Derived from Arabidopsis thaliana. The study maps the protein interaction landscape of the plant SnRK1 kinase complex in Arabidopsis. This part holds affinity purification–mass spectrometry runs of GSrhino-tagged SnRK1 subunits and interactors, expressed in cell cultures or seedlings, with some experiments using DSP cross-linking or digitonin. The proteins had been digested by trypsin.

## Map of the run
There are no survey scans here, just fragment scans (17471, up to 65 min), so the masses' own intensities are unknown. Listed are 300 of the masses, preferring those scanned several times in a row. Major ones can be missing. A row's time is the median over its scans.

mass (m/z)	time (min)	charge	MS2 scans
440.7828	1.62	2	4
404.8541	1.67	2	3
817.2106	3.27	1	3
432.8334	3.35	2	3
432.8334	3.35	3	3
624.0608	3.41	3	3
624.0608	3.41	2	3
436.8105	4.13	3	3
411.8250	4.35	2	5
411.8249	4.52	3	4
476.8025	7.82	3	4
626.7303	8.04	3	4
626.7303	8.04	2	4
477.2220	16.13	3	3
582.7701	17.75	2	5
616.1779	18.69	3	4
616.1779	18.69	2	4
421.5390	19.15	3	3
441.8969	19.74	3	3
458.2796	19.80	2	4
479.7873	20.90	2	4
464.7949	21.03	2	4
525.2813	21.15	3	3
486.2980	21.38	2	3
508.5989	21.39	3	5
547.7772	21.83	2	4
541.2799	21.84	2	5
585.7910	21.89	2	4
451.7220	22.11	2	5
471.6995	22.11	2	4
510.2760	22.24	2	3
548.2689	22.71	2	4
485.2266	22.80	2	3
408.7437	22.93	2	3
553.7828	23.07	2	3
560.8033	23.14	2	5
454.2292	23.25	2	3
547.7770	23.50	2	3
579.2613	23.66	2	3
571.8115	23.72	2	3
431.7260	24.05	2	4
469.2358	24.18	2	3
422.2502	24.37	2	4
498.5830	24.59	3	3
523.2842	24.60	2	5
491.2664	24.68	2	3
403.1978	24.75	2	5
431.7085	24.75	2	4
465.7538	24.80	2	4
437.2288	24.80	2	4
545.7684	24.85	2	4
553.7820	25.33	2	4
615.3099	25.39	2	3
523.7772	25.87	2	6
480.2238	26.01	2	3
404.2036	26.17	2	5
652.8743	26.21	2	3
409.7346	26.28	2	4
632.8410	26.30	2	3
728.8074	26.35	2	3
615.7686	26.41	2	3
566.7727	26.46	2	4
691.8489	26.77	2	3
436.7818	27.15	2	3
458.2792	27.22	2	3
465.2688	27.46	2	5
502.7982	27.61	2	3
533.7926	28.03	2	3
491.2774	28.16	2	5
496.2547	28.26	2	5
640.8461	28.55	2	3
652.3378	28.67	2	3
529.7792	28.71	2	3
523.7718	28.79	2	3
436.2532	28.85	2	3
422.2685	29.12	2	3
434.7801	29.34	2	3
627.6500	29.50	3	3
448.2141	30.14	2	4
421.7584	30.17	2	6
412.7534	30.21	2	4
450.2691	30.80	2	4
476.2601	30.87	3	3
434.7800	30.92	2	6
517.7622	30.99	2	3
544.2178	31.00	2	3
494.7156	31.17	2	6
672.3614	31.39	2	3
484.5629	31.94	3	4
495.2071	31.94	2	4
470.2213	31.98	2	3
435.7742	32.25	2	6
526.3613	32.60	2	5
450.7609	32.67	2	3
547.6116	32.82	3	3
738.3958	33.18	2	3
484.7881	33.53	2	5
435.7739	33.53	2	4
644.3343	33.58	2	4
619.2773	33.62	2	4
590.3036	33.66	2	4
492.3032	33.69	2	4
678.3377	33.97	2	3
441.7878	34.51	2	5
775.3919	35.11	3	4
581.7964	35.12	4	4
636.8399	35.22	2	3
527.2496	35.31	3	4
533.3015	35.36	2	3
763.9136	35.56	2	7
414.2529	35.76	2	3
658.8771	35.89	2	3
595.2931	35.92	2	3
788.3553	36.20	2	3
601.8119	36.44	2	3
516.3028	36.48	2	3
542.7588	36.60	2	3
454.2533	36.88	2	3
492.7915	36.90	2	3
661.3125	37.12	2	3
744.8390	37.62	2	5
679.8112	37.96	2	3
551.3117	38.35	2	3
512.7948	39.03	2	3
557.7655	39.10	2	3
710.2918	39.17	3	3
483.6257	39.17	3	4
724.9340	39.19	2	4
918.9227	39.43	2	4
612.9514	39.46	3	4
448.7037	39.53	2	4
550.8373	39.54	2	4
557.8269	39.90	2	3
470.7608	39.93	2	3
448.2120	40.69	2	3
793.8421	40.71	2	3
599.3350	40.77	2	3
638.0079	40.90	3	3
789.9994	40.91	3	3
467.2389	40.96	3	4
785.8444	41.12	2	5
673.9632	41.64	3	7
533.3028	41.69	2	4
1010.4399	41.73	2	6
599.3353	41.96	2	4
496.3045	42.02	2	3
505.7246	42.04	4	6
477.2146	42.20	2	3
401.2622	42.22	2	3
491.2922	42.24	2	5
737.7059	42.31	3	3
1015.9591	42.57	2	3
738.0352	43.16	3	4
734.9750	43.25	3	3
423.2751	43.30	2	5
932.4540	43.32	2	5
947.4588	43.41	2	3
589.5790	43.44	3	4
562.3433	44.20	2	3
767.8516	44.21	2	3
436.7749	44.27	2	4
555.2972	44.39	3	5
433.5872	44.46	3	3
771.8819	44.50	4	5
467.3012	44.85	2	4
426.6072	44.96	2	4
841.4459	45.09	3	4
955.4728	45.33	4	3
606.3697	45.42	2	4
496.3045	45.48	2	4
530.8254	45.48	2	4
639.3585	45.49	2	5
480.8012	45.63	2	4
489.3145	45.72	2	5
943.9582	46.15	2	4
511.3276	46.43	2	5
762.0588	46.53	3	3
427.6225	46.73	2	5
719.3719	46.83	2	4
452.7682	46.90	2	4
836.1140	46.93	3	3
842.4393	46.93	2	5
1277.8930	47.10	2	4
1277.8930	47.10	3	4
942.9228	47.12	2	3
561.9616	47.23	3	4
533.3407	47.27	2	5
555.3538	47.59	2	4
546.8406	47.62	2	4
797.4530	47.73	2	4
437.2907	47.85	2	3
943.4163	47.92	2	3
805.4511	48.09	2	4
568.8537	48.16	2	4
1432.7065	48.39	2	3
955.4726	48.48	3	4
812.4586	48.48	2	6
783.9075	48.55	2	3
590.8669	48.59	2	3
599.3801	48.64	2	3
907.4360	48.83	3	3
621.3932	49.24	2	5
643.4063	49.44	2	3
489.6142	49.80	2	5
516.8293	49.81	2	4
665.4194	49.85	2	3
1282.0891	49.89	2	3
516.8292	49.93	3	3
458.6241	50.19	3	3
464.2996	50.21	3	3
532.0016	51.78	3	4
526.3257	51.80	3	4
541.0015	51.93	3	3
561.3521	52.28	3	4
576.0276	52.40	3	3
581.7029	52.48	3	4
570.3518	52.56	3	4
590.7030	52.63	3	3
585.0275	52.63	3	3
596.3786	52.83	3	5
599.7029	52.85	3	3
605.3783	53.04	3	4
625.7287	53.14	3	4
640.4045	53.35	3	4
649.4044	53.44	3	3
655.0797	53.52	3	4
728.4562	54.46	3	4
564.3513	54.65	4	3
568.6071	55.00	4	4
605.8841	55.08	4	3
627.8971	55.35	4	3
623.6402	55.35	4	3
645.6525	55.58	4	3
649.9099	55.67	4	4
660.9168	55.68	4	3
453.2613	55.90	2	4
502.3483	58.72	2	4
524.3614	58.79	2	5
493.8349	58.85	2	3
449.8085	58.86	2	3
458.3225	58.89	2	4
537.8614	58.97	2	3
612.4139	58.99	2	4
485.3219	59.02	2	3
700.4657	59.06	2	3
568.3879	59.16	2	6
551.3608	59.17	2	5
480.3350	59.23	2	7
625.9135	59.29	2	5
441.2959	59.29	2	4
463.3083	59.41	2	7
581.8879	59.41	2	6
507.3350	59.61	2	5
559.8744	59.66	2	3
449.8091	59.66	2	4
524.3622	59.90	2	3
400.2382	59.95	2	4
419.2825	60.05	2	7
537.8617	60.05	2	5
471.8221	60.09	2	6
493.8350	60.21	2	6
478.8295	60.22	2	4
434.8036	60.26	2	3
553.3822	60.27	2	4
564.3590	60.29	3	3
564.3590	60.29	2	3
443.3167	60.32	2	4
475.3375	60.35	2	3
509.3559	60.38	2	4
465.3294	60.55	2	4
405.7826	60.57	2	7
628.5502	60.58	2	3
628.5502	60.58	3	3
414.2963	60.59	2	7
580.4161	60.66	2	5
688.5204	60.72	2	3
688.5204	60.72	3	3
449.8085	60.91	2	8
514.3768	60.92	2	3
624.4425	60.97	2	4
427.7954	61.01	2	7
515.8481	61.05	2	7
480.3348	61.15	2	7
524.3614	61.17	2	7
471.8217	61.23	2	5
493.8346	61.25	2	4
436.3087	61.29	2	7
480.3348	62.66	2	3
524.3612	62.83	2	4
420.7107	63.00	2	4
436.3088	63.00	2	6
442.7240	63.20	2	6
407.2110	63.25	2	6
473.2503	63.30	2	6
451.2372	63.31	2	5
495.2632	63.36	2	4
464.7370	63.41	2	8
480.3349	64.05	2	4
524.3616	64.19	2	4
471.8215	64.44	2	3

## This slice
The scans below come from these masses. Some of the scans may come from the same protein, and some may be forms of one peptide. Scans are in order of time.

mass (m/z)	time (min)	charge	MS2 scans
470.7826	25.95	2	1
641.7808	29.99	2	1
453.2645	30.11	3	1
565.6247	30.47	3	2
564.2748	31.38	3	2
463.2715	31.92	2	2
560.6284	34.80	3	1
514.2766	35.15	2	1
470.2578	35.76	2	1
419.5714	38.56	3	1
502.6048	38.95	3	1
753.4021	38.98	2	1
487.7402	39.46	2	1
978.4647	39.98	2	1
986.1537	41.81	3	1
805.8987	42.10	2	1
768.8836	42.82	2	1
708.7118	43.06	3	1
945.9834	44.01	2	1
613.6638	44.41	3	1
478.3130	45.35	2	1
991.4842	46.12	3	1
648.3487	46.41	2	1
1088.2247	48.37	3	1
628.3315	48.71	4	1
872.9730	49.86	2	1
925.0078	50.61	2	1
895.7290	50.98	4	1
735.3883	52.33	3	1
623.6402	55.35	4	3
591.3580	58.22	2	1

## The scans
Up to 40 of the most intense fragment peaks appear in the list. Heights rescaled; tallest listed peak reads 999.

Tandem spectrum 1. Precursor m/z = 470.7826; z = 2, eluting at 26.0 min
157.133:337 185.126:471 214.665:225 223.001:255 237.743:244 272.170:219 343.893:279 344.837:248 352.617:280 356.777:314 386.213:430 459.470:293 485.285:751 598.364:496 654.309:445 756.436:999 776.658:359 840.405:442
First choice: LASAIVNPR
Confidence in the match: confident
Annotation: 756.436 y7 | 485.285 y4 | 598.364 y5 | 185.126 b2 | 386.213 y3 | 157.133 a2 | 272.170 y2

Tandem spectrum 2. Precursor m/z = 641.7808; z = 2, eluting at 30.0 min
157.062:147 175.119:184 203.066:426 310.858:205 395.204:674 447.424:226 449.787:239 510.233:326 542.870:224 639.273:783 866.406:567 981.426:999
First choice: SDVDNLEDGYR
Confidence in the match: confident
Annotation: 981.426 y8 | 639.273 y5 | 395.204 y3 | 866.406 y7 | 203.066 b2 | 510.233 y4 | 175.119 y1

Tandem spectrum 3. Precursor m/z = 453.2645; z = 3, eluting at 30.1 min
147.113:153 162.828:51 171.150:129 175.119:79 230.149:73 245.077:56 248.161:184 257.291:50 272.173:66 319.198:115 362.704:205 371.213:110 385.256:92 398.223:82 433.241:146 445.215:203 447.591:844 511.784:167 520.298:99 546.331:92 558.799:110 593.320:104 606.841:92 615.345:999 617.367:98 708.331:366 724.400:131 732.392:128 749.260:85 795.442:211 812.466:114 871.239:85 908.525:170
First choice: KLRVEDALNATK
Confidence in the match: confident
Annotation: 615.345 y11^2 | 447.591 parent-17^3 | 795.442 b7-17 | 362.704 b6-17^2 | 248.161 y2 | 908.525 b8-17 | 511.784 b9-17^2 | 147.113 y1 | 433.241 y4 | 724.400 b6-17 | 732.392 y7 | 319.198 y3 | 812.466 b7 | 371.213 b6^2 | 558.799 y10^2 | 520.298 b9^2 | 617.367 y6 | 606.841 y11-17^2 | 546.331 y5 | 398.223 b7-17^2 | 230.149 y2-18 | 245.077 internal-ED

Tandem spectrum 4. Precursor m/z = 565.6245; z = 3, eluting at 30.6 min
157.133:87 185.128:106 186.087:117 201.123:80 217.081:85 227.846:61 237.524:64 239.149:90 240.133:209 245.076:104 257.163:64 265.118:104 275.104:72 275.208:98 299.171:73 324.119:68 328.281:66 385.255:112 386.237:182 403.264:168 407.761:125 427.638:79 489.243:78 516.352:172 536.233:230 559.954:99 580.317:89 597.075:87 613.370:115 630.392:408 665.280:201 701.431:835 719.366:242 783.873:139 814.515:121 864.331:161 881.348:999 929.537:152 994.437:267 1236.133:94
First choice: KEYDETDLANIQKK
Confidence in the match: confident
Annotation: 881.348 b7 | 701.431 y6 | 630.392 y5 | 994.437 b8 | 719.366 y12^2 | 536.233 b4 | 240.133 b2-18 | 665.280 b5 | 386.237 y3-17 | 516.352 y4 | 403.264 y3 | 864.331 b7-17 | 929.537 y8 | 783.873 y13^2 | 407.761 y7^2 | 814.515 y7 | 186.087 internal-AN | 613.370 y5-17 | 385.255 y3-18 | 185.128 internal-LA | 245.076 internal-DE | 559.954 parent-17^3 | 275.208 y2 | 580.317 y10^2 | 157.133 internal-LA-28 | 217.081 internal-TD | 299.171 internal-LAN | 257.163 internal-QK

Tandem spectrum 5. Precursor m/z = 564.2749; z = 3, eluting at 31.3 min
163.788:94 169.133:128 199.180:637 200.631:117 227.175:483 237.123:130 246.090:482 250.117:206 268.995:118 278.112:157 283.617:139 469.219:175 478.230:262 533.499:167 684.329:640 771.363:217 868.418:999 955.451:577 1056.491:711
First choice: ILMNYTSPSPHDSTK
Confidence in the match: probable
Annotation: 868.418 y8 | 1056.491 y10 | 684.329 y6 | 199.180 a2 | 955.451 y9 | 227.175 b2 | 246.090 internal-MN | 478.230 y9^2 | 771.363 y7 | 250.117 internal-NY-28 | 469.219 y9-18^2 | 278.112 internal-NY

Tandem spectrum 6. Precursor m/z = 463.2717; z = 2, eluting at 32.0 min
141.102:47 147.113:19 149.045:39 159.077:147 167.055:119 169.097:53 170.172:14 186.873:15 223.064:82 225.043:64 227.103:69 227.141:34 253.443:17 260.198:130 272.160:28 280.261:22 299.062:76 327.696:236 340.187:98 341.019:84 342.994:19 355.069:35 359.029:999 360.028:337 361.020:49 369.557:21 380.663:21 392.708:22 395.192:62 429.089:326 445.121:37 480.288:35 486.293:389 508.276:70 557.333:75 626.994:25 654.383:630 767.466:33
First choice: SALPAPELK
Confidence in the match: confident
Annotation: 654.383 y6 | 486.293 y4 | 327.696 y6^2 | 159.077 b2 | 260.198 y2 | 340.187 internal-PEL | 557.333 y5 | 508.276 internal-PAPEL | 395.192 internal-PAPE | 767.466 y7 | 272.160 b3 | 147.113 y1

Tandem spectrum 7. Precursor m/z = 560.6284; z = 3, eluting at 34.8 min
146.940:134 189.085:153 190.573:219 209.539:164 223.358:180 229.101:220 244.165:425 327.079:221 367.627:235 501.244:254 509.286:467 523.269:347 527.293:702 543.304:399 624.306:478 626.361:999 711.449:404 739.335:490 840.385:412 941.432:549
First choice: RAPTTVLTTDTSNFR
Confidence in the match: confident
Annotation: 626.361 b6 | 527.293 b5 | 941.432 y8 | 739.335 y6 | 624.306 y5 | 509.286 b5-18 | 840.385 y7 | 189.085 internal-TS

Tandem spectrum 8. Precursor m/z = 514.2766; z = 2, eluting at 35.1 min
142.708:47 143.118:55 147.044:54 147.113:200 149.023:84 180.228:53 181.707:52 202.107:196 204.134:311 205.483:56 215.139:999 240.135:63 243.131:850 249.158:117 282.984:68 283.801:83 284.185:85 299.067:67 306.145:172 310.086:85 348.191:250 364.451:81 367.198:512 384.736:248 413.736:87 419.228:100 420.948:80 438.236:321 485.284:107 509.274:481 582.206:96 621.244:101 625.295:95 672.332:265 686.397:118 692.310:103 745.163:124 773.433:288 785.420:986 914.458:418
First choice: IELYAAYGK
Confidence in the match: confident
Annotation: 215.139 a2 | 785.420 y7 | 243.131 b2 | 367.198 y3 | 509.274 y5 | 914.458 y8 | 438.236 y4 | 204.134 y2 | 672.332 y6 | 348.191 internal-LYA | 147.113 y1 | 306.145 internal-YAA | 419.228 internal-LYAA

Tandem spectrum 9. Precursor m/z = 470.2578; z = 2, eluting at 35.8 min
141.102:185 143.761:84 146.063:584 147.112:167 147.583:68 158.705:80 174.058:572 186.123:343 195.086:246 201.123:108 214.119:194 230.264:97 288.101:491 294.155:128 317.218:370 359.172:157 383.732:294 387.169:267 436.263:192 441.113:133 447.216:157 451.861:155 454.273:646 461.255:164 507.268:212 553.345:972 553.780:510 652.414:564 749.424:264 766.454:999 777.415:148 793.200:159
First choice: [+42.0106]-MNVVHGLK
Confidence in the match: confident
Annotation: 766.454 y7 | 553.345 y5 | 454.273 y4 | 146.063 a1 | 174.058 b1 | 652.414 y6 | 288.101 b2 | 317.218 y3 | 186.123 internal-NV-28 | 383.732 y7^2 | 387.169 b3 | 749.424 y7-17 | 195.086 internal-HG | 214.119 internal-NV | 436.263 y4-18 | 147.112 y1 | 461.255 parent-18^2 | 359.172 a3 | 294.155 internal-VHG

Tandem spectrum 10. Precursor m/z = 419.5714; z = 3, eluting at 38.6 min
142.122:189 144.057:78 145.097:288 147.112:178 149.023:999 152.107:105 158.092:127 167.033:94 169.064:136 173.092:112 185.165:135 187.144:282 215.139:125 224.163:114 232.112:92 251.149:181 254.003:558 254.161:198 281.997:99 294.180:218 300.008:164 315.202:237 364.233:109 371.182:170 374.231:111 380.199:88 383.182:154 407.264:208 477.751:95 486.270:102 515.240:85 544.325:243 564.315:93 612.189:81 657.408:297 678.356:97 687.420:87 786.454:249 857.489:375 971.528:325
First choice: LTANAEIHLFK
Confidence in the match: confident
Annotation: 857.489 y7 | 971.528 y8 | 657.408 y5 | 187.144 a2 | 786.454 y6 | 544.325 y4 | 294.180 y2 | 407.264 y3 | 147.112 y1 | 215.139 b2 | 364.233 internal-IHL | 486.270 y8^2 | 477.751 y8-17^2

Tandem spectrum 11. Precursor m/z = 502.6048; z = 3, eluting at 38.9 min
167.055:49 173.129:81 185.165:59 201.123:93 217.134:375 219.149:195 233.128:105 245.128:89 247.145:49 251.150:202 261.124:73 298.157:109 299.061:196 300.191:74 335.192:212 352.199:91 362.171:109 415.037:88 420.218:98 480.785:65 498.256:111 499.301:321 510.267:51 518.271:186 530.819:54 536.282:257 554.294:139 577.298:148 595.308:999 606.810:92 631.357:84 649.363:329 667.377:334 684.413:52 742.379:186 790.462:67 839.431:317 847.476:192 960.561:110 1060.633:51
First choice: LHTTTLPFPYTSK
Confidence in the match: confident
Annotation: 595.308 y5 | 217.134 internal-PF-28 | 667.377 b6 | 649.363 b6-18 | 839.431 y7 | 536.282 b5-18 | 335.192 y3 | 251.150 b2 | 742.379 y6 | 577.298 y5-18 | 554.294 b5 | 498.256 y4 | 362.171 internal-PYT | 298.157 y5^2 | 233.128 internal-PY-28 | 420.218 y7^2 | 352.199 b3 | 245.128 internal-PF | 261.124 internal-PY

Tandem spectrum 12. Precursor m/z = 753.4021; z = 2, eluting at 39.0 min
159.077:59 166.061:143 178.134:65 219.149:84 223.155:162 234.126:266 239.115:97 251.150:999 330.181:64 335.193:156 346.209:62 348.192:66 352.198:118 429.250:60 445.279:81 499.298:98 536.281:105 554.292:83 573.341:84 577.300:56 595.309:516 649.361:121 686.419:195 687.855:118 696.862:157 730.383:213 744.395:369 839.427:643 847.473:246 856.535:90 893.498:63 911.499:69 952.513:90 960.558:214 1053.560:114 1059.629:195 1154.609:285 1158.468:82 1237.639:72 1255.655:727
Same neutral mass as scan 11, in a different charge state and at about the same time. Shared peaks include scan 11's b2, b3, b5, y3, y5 and y7.
First choice: LHTTTLPFPYTSK
Confidence in the match: confident
Annotation: 251.150 b2 | 1255.655 y11 | 839.427 y7 | 595.309 y5 | 744.395 parent-18^2 | 1154.609 y10 | 223.155 a2 | 696.862 y12^2 | 335.193 y3 | 649.361 b6-18 | 352.198 b3 | 687.855 y12-18^2 | 1053.560 y9 | 536.281 b5-18 | 239.115 internal-HT | 952.513 y8 | 554.292 b5 | 1237.639 y11-18 | 911.499 b8 | 577.300 y5-18
Apparently also in the isolation window: DATEVNHEDFNEGIIQVQAK (3+), giving 346.209 y3 | 445.279 y4 | 686.419 y6 | 1158.468 b10

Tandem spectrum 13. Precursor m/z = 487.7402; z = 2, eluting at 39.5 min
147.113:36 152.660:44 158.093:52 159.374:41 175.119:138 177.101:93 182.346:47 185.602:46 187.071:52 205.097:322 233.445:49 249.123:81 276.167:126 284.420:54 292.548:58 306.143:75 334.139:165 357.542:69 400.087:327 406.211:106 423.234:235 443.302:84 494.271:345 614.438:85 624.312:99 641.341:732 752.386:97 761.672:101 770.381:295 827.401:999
First choice: FGEFAFTR
Confidence in the match: confident
Annotation: 827.401 y7 | 641.341 y5 | 494.271 y4 | 205.097 b2 | 770.381 y6 | 423.234 y3 | 334.139 b3 | 175.119 y1 | 276.167 y2 | 406.211 y3-17 | 624.312 y5-17 | 177.101 a2 | 249.123 internal-FT | 306.143 a3 | 158.093 y1-17 | 187.071 internal-GE

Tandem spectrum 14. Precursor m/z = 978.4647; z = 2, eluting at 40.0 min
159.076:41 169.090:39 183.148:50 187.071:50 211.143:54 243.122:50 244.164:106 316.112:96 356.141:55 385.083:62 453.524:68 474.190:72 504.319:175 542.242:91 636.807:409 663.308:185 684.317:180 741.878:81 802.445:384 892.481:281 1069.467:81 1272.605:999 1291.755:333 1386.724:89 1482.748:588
First choice: SAGEEPLPEEDPSNPIFK
Confidence in the match: probable
Annotation: 1272.605 y11 | 1482.748 y13 | 636.807 y11^2 | 802.445 y7 | 684.317 b7 | 504.319 y4 | 316.112 internal-GEE | 741.878 y13^2 | 474.190 b5 | 211.143 internal-PL | 187.071 internal-GE | 183.148 internal-PL-28 | 159.076 b2

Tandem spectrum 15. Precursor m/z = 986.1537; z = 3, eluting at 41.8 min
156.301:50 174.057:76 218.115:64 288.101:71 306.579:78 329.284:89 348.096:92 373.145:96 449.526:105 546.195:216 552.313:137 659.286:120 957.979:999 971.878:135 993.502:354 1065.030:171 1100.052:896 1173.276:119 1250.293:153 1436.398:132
First choice: [+42.0106]-MNSGGGIVAAAAPSSGGGNVEWHVRPPNPK
Confidence in the match: probable
Annotation: 957.979 y18^2 | 1100.052 y22^2 | 993.502 y19^2 | 546.195 b6 | 552.313 y5 | 659.286 b7 | 174.057 b1 | 288.101 b2

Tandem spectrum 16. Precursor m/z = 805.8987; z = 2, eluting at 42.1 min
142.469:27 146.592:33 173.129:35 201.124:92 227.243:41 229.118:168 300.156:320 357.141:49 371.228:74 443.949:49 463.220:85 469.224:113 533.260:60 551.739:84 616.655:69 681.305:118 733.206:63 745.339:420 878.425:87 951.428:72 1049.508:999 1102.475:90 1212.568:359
First choice: VEAVYPTGIPDYMR
Confidence in the match: probable
Annotation: 1049.508 y9 | 1212.568 y10 | 300.156 b3 | 229.118 b2 | 681.305 y5 | 469.224 y3 | 201.124 a2 | 463.220 internal-EAVY

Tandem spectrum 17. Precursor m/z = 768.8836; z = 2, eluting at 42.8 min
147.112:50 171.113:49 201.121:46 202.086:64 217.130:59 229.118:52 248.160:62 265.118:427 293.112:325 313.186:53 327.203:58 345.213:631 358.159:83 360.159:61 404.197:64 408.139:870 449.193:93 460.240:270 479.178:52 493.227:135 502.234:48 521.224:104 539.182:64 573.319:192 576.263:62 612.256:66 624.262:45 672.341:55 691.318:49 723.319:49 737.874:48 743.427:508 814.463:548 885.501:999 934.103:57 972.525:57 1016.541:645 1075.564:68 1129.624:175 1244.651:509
First choice: YEDLMAAGIIDPTK
Confidence in the match: confident
Annotation: 885.501 y9 | 408.139 b3 | 1016.541 y10 | 345.213 y3 | 814.463 y8 | 1244.651 y12 | 743.427 y7 | 265.118 a2 | 293.112 b2 | 460.240 y4 | 573.319 y5 | 1129.624 y11 | 493.227 a4 | 521.224 b4 | 358.159 internal-EDL | 248.160 y2 | 360.159 internal-DLM | 327.203 y3-18 | 313.186 internal-AAGI | 229.118 internal-DL | 147.112 y1 | 171.113 internal-GI | 201.121 internal-DL-28

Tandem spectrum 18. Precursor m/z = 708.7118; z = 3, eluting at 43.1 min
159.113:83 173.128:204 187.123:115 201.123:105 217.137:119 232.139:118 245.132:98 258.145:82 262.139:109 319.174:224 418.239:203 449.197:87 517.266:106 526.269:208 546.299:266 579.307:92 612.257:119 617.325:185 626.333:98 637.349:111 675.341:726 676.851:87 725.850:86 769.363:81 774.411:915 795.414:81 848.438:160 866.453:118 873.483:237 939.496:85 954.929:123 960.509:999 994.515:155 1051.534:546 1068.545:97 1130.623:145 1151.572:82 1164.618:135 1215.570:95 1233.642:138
First choice: LMLAHAASAQGISVVEQVSGR
Confidence in the match: confident
Annotation: 960.509 y9 | 774.411 y7 | 675.341 y6 | 1051.534 b11 | 546.299 y5 | 873.483 y8 | 319.174 y3 | 526.269 b11^2 | 173.128 internal-IS-28 | 418.239 y4 | 617.325 b13-18^2 | 848.438 y17^2 | 994.515 b10 | 1130.623 y11 | 1233.642 b13-18 | 1164.618 b12 | 217.137 a2 | 866.453 b9 | 232.139 y2 | 637.349 b6 | 517.266 b11-18^2 | 201.123 internal-IS | 626.333 b13^2 | 245.132 b2 | 258.145 internal-GIS | 795.414 b8

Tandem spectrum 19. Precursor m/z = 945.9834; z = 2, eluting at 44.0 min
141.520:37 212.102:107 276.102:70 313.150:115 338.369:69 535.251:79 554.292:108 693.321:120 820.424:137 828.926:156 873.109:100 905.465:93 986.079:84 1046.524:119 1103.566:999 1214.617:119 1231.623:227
First choice: FSPNTLQPTIVSASWDK
Confidence in the match: probable
Annotation: 1103.566 y10 | 1231.623 y11 | 828.926 y15^2 | 693.321 y6 | 313.150 internal-PNT | 554.292 internal-PNTLQ | 212.102 internal-PN | 905.465 y8 | 535.251 y4

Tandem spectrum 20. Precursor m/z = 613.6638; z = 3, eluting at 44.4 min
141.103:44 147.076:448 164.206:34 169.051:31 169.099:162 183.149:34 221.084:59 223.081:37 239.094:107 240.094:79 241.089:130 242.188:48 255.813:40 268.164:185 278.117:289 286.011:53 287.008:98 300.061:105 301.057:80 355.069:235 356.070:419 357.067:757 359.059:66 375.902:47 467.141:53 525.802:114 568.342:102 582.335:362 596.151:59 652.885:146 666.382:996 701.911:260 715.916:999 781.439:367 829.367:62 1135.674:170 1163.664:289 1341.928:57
First choice: KGWTARPGVPIPAVMMQ
Confidence in the match: probable
Annotation: 715.916 b14^2 | 666.382 b13^2 | 147.076 y1 | 781.439 b15^2 | 582.335 b11^2 | 278.117 y2 | 1163.664 b11 | 268.164 internal-PAV | 1135.674 a11 | 169.099 b2-17 | 525.802 b10^2

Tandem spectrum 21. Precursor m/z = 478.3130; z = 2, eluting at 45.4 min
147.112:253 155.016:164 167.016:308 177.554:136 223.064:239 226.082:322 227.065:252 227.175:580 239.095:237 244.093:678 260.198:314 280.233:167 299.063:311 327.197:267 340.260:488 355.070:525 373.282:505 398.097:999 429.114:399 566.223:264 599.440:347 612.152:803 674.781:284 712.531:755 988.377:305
First choice: DQLLILLK
Confidence in the match: confident
Annotation: 712.531 y6 | 244.093 b2 | 373.282 y3 | 340.260 internal-LLI | 599.440 y5 | 226.082 b2-18 | 260.198 y2 | 147.112 y1 | 227.065 b2-17

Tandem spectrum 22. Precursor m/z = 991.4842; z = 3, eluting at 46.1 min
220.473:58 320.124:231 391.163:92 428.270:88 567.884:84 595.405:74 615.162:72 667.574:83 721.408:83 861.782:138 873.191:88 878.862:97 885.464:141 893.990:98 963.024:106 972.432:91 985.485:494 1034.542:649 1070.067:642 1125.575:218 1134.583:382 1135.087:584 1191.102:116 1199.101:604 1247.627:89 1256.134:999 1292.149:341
First choice: FGDAANEEAGSHLTMVSTEEILLERPR
Confidence in the match: probable
Annotation: 1256.134 y22^2 | 1034.542 y18^2 | 1070.067 y19^2 | 1199.101 y21^2 | 1135.087 y20^2 iso1 | 985.485 parent-18^3 | 1134.583 y20^2 | 320.124 b3 | 1125.575 y20-18^2 | 885.464 y15-17^2 | 893.990 y15^2 | 391.163 b4 | 1247.627 y22-17^2 | 428.270 y3 | 721.408 y12^2

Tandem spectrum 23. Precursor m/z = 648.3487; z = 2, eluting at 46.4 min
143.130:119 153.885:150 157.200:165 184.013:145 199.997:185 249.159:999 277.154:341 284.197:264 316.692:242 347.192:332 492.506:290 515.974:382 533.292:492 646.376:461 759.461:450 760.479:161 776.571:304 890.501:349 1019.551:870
First choice: YLEMLLSVAEK
Confidence in the match: confident
Annotation: 249.159 a2 | 1019.551 y9 | 533.292 y5 | 646.376 y6 | 759.461 y7 | 890.501 y8 | 277.154 b2 | 347.192 y3

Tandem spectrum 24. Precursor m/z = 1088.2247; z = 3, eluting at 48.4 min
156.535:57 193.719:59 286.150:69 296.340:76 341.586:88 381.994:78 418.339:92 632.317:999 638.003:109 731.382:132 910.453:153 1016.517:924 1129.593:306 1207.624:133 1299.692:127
First choice: LPRPTTEDTPVVSNPTEEGLLGDIVPQTMR
Confidence in the match: possible
Annotation: 632.317 y5 | 1016.517 y9 | 1129.593 y10 | 910.453 b8 | 1207.624 b11 | 731.382 y6 | 1299.692 y12

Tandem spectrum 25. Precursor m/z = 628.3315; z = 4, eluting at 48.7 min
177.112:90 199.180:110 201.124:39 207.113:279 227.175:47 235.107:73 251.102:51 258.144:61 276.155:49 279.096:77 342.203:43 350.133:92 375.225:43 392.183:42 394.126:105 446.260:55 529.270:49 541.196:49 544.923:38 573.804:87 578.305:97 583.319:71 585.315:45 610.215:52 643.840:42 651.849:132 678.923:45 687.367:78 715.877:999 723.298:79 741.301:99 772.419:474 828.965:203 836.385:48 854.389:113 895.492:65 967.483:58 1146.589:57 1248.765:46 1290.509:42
First choice: SFDYDLIIIGAGVGGHGAALHAVEK
Confidence in the match: confident
Annotation: 715.877 y16^2 | 772.419 y17^2 | 207.113 a2 | 828.965 y18^2 | 651.849 y14^2 | 854.389 b7 | 199.180 internal-LI-28 | 394.126 internal-DYD | 741.301 b6 | 350.133 b3 | 573.804 y12^2 | 723.298 b6-18 | 687.367 y15^2 | 279.096 internal-DY | 235.107 b2 | 583.319 y5 | 895.492 y9 | 258.144 y2-18 | 967.483 b8 | 1146.589 y12 | 446.260 y4 | 610.215 b5-18 | 251.102 internal-DY-28 | 276.155 y2 | 541.196 internal-FDYD | 836.385 b7-18 | 227.175 internal-LI | 375.225 y3 | 342.203 internal-DLI | 392.183 internal-YDL

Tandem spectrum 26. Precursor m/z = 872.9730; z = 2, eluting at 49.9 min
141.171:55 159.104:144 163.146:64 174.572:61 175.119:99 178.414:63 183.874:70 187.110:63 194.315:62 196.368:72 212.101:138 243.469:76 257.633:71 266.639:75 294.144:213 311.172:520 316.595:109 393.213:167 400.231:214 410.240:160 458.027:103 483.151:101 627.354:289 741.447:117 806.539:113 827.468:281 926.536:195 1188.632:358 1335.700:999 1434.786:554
First choice: NPVVFFDVSIGGIPAGR
Confidence in the match: confident
Annotation: 1335.700 y13 | 1434.786 y14 | 311.172 b3 | 1188.632 y12 | 627.354 y7 | 827.468 y9 | 400.231 y4 | 294.144 b3-17 | 926.536 y10 | 393.213 b4-17 | 410.240 b4 | 212.101 b2 | 175.119 y1

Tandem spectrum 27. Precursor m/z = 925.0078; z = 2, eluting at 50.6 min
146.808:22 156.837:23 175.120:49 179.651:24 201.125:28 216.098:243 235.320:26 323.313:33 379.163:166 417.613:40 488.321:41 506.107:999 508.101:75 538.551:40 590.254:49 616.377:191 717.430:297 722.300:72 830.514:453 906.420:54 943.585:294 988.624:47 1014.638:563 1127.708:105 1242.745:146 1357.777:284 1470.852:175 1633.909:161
First choice: SQYLDDIAILTGATVIR
Confidence in the match: confident
Annotation: 1014.638 y10 | 830.514 y8 | 717.430 y7 | 943.585 y9 | 1357.777 y13 | 216.098 b2 | 616.377 y6 | 1470.852 y14 | 379.163 b3 | 1633.909 y15 | 1242.745 y12 | 1127.708 y11 | 722.300 b6 | 906.420 b8 | 590.254 b5-17 | 175.120 y1 | 488.321 y4 | 201.125 internal-TV

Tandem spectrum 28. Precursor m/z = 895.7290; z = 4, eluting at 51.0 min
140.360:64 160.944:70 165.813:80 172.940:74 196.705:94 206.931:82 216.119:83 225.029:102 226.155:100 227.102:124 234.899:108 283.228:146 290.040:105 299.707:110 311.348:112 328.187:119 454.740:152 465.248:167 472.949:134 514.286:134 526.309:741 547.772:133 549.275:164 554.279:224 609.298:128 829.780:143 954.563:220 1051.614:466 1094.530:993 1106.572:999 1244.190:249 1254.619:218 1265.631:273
First choice: VLDHPAFQADPVGSIFQHLLSQQPPVEEKPKK
Confidence in the match: possible
Annotation: 1094.530 b10 | 526.309 y9^2 | 1051.614 y9 | 954.563 y8 | 465.248 b4 | 454.740 b8^2 | 547.772 b10^2 | 328.187 b3 | 226.155 internal-KP

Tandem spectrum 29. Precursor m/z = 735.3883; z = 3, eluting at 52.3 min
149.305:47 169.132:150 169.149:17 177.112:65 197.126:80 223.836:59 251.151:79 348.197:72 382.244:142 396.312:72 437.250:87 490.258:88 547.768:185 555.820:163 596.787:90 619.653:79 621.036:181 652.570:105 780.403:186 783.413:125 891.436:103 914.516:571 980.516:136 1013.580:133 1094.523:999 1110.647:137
First choice: VLDHPAFQADPVGSIFQHLL
Confidence in the match: probable
Annotation: 1094.523 b10 | 914.516 y8 | 780.403 b7 | 547.768 b10^2 | 555.820 y10^2 | 382.244 y3 | 1110.647 y10 | 1013.580 y9 | 891.436 b8-17 | 490.258 b9^2 | 251.151 internal-HL

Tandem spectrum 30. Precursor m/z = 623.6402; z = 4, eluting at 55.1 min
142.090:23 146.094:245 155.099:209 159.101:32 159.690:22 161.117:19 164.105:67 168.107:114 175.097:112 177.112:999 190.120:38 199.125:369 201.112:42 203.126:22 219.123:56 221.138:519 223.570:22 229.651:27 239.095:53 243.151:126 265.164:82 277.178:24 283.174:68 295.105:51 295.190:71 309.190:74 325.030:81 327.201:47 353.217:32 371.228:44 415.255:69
First choice: unassigned

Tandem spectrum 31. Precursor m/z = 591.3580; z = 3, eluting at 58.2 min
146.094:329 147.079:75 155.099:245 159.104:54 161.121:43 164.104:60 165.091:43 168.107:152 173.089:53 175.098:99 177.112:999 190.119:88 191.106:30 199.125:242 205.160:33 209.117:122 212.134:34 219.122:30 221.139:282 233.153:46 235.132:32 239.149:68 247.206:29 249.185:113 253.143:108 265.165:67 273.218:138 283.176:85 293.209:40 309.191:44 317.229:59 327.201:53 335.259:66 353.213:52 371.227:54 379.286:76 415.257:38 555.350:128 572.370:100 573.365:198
First choice: unassigned

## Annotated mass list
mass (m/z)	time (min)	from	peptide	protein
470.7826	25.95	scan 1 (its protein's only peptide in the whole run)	LASAIVNPR	At1g27050 (rests on one peptide)
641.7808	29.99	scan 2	SDVDNLEDGYR	hypothetical protein (A0A178WAV1)
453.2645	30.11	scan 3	KLRVEDALNATK	CPN60B2 (or a close relative)
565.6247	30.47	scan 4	KEYDETDLANIQKK	F9L1.21 protein (Q9XI42)
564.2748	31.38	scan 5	ILMNYTSPSPHDSTK	Uncharacterized protein (A0A178VWY9)
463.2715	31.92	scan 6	SALPAPELK	hypothetical protein (A0A178VZL7)
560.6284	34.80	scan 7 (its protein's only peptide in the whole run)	RAPTTVLTTDTSNFR	hypothetical protein (A0A7G2FQ40) (rests on one peptide)
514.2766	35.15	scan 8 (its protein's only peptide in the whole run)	IELYAAYGK	2Fe-2S ferredoxin-like superfamily protein (F4JUE0) (rests on one peptide)
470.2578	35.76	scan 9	[+42.0106]-MNVVHGLK	Uncharacterized protein (Q8LC23)
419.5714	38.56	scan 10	LTANAEIHLFK	EIF(ISO)4E
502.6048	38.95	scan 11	LHTTTLPFPYTSK	Uncharacterized protein (A0A178V0R0)
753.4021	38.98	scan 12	LHTTTLPFPYTSK	Uncharacterized protein (A0A178V0R0)
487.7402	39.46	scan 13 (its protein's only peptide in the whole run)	FGEFAFTR	RPS19 (rests on one peptide)
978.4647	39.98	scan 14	SAGEEPLPEEDPSNPIFK	TIF3H1
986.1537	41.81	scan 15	[+42.0106]-MNSGGGIVAAAAPSSGGGNVEWHVRPPNPK	CYP22
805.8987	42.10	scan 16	VEAVYPTGIPDYMR	U5 small nuclear ribonucleoprotein TSSC4 (A0A5S9Y4B0)
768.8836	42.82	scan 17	YEDLMAAGIIDPTK	CPN60B2 (or a close relative)
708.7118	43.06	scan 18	LMLAHAASAQGISVVEQVSGR	LPD1
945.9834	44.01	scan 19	FSPNTLQPTIVSASWDK	RACK1A
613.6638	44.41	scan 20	KGWTARPGVPIPAVMMQ	Uncharacterized protein (A0A178VWY9)
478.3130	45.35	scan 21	DQLLILLK	UBA2B
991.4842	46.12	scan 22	FGDAANEEAGSHLTMVSTEEILLERPR	Eukaryotic translation initiation factor 3 subunit G (Q9C5Y9)
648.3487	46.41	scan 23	YLEMLLSVAEK	PDIL2-3
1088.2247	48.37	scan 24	LPRPTTEDTPVVSNPTEEGLLGDIVPQTMR (uncertain)	hypothetical protein (A0A178WAV1), if the peptide is right
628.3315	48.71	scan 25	SFDYDLIIIGAGVGGHGAALHAVEK	LPD1 (or a close relative)
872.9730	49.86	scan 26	NPVVFFDVSIGGIPAGR	CYP22
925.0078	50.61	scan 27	SQYLDDIAILTGATVIR	CPN60B2 (or a close relative)
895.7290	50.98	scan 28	VLDHPAFQADPVGSIFQHLLSQQPPVEEKPKK (uncertain)	hypothetical protein (A0A178VZL7), if the peptide is right
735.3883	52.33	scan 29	VLDHPAFQADPVGSIFQHLL	hypothetical protein (A0A178VZL7)
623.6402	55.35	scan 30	probably a PEG-type polymer or detergent, in a series with steps of C2H4O	-
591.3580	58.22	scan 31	unknown	-

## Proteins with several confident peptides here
- Scans 3, 17 and 27: 3 peptides of Chaperonin 60 subunit beta 2, chloroplastic (CPN60B2, Q9LJE4). These scans cover residues 336-352, 443-454 and 538-551 of its 596 residues. Each could also come from a close relative.
- Scans 5 and 20: 2 peptides of Uncharacterized protein (At2g45520, A0A178VWY9). These scans cover residues 41-55 and 189-205 of its 205 residues.
- Scans 6 and 29: 2 peptides of hypothetical protein (At2g01640, A0A178VZL7). These scans cover residues 75-83 and 103-122 of its 156 residues. Scan 28 may belong here too.
- Scans 15 and 26: 2 peptides of Peptidyl-prolyl cis-trans isomerase CYP22 (CYP22, Q9ZVJ4). These scans cover residues 1-47 of its 199 residues.
- Scans 18 and 25: 2 peptides of Dihydrolipoyl dehydrogenase 1, chloroplastic (LPD1, A8MS68). These scans cover residues 84-108 and 408-428 of its 623 residues. 1 of the peptides could also come from a close relative.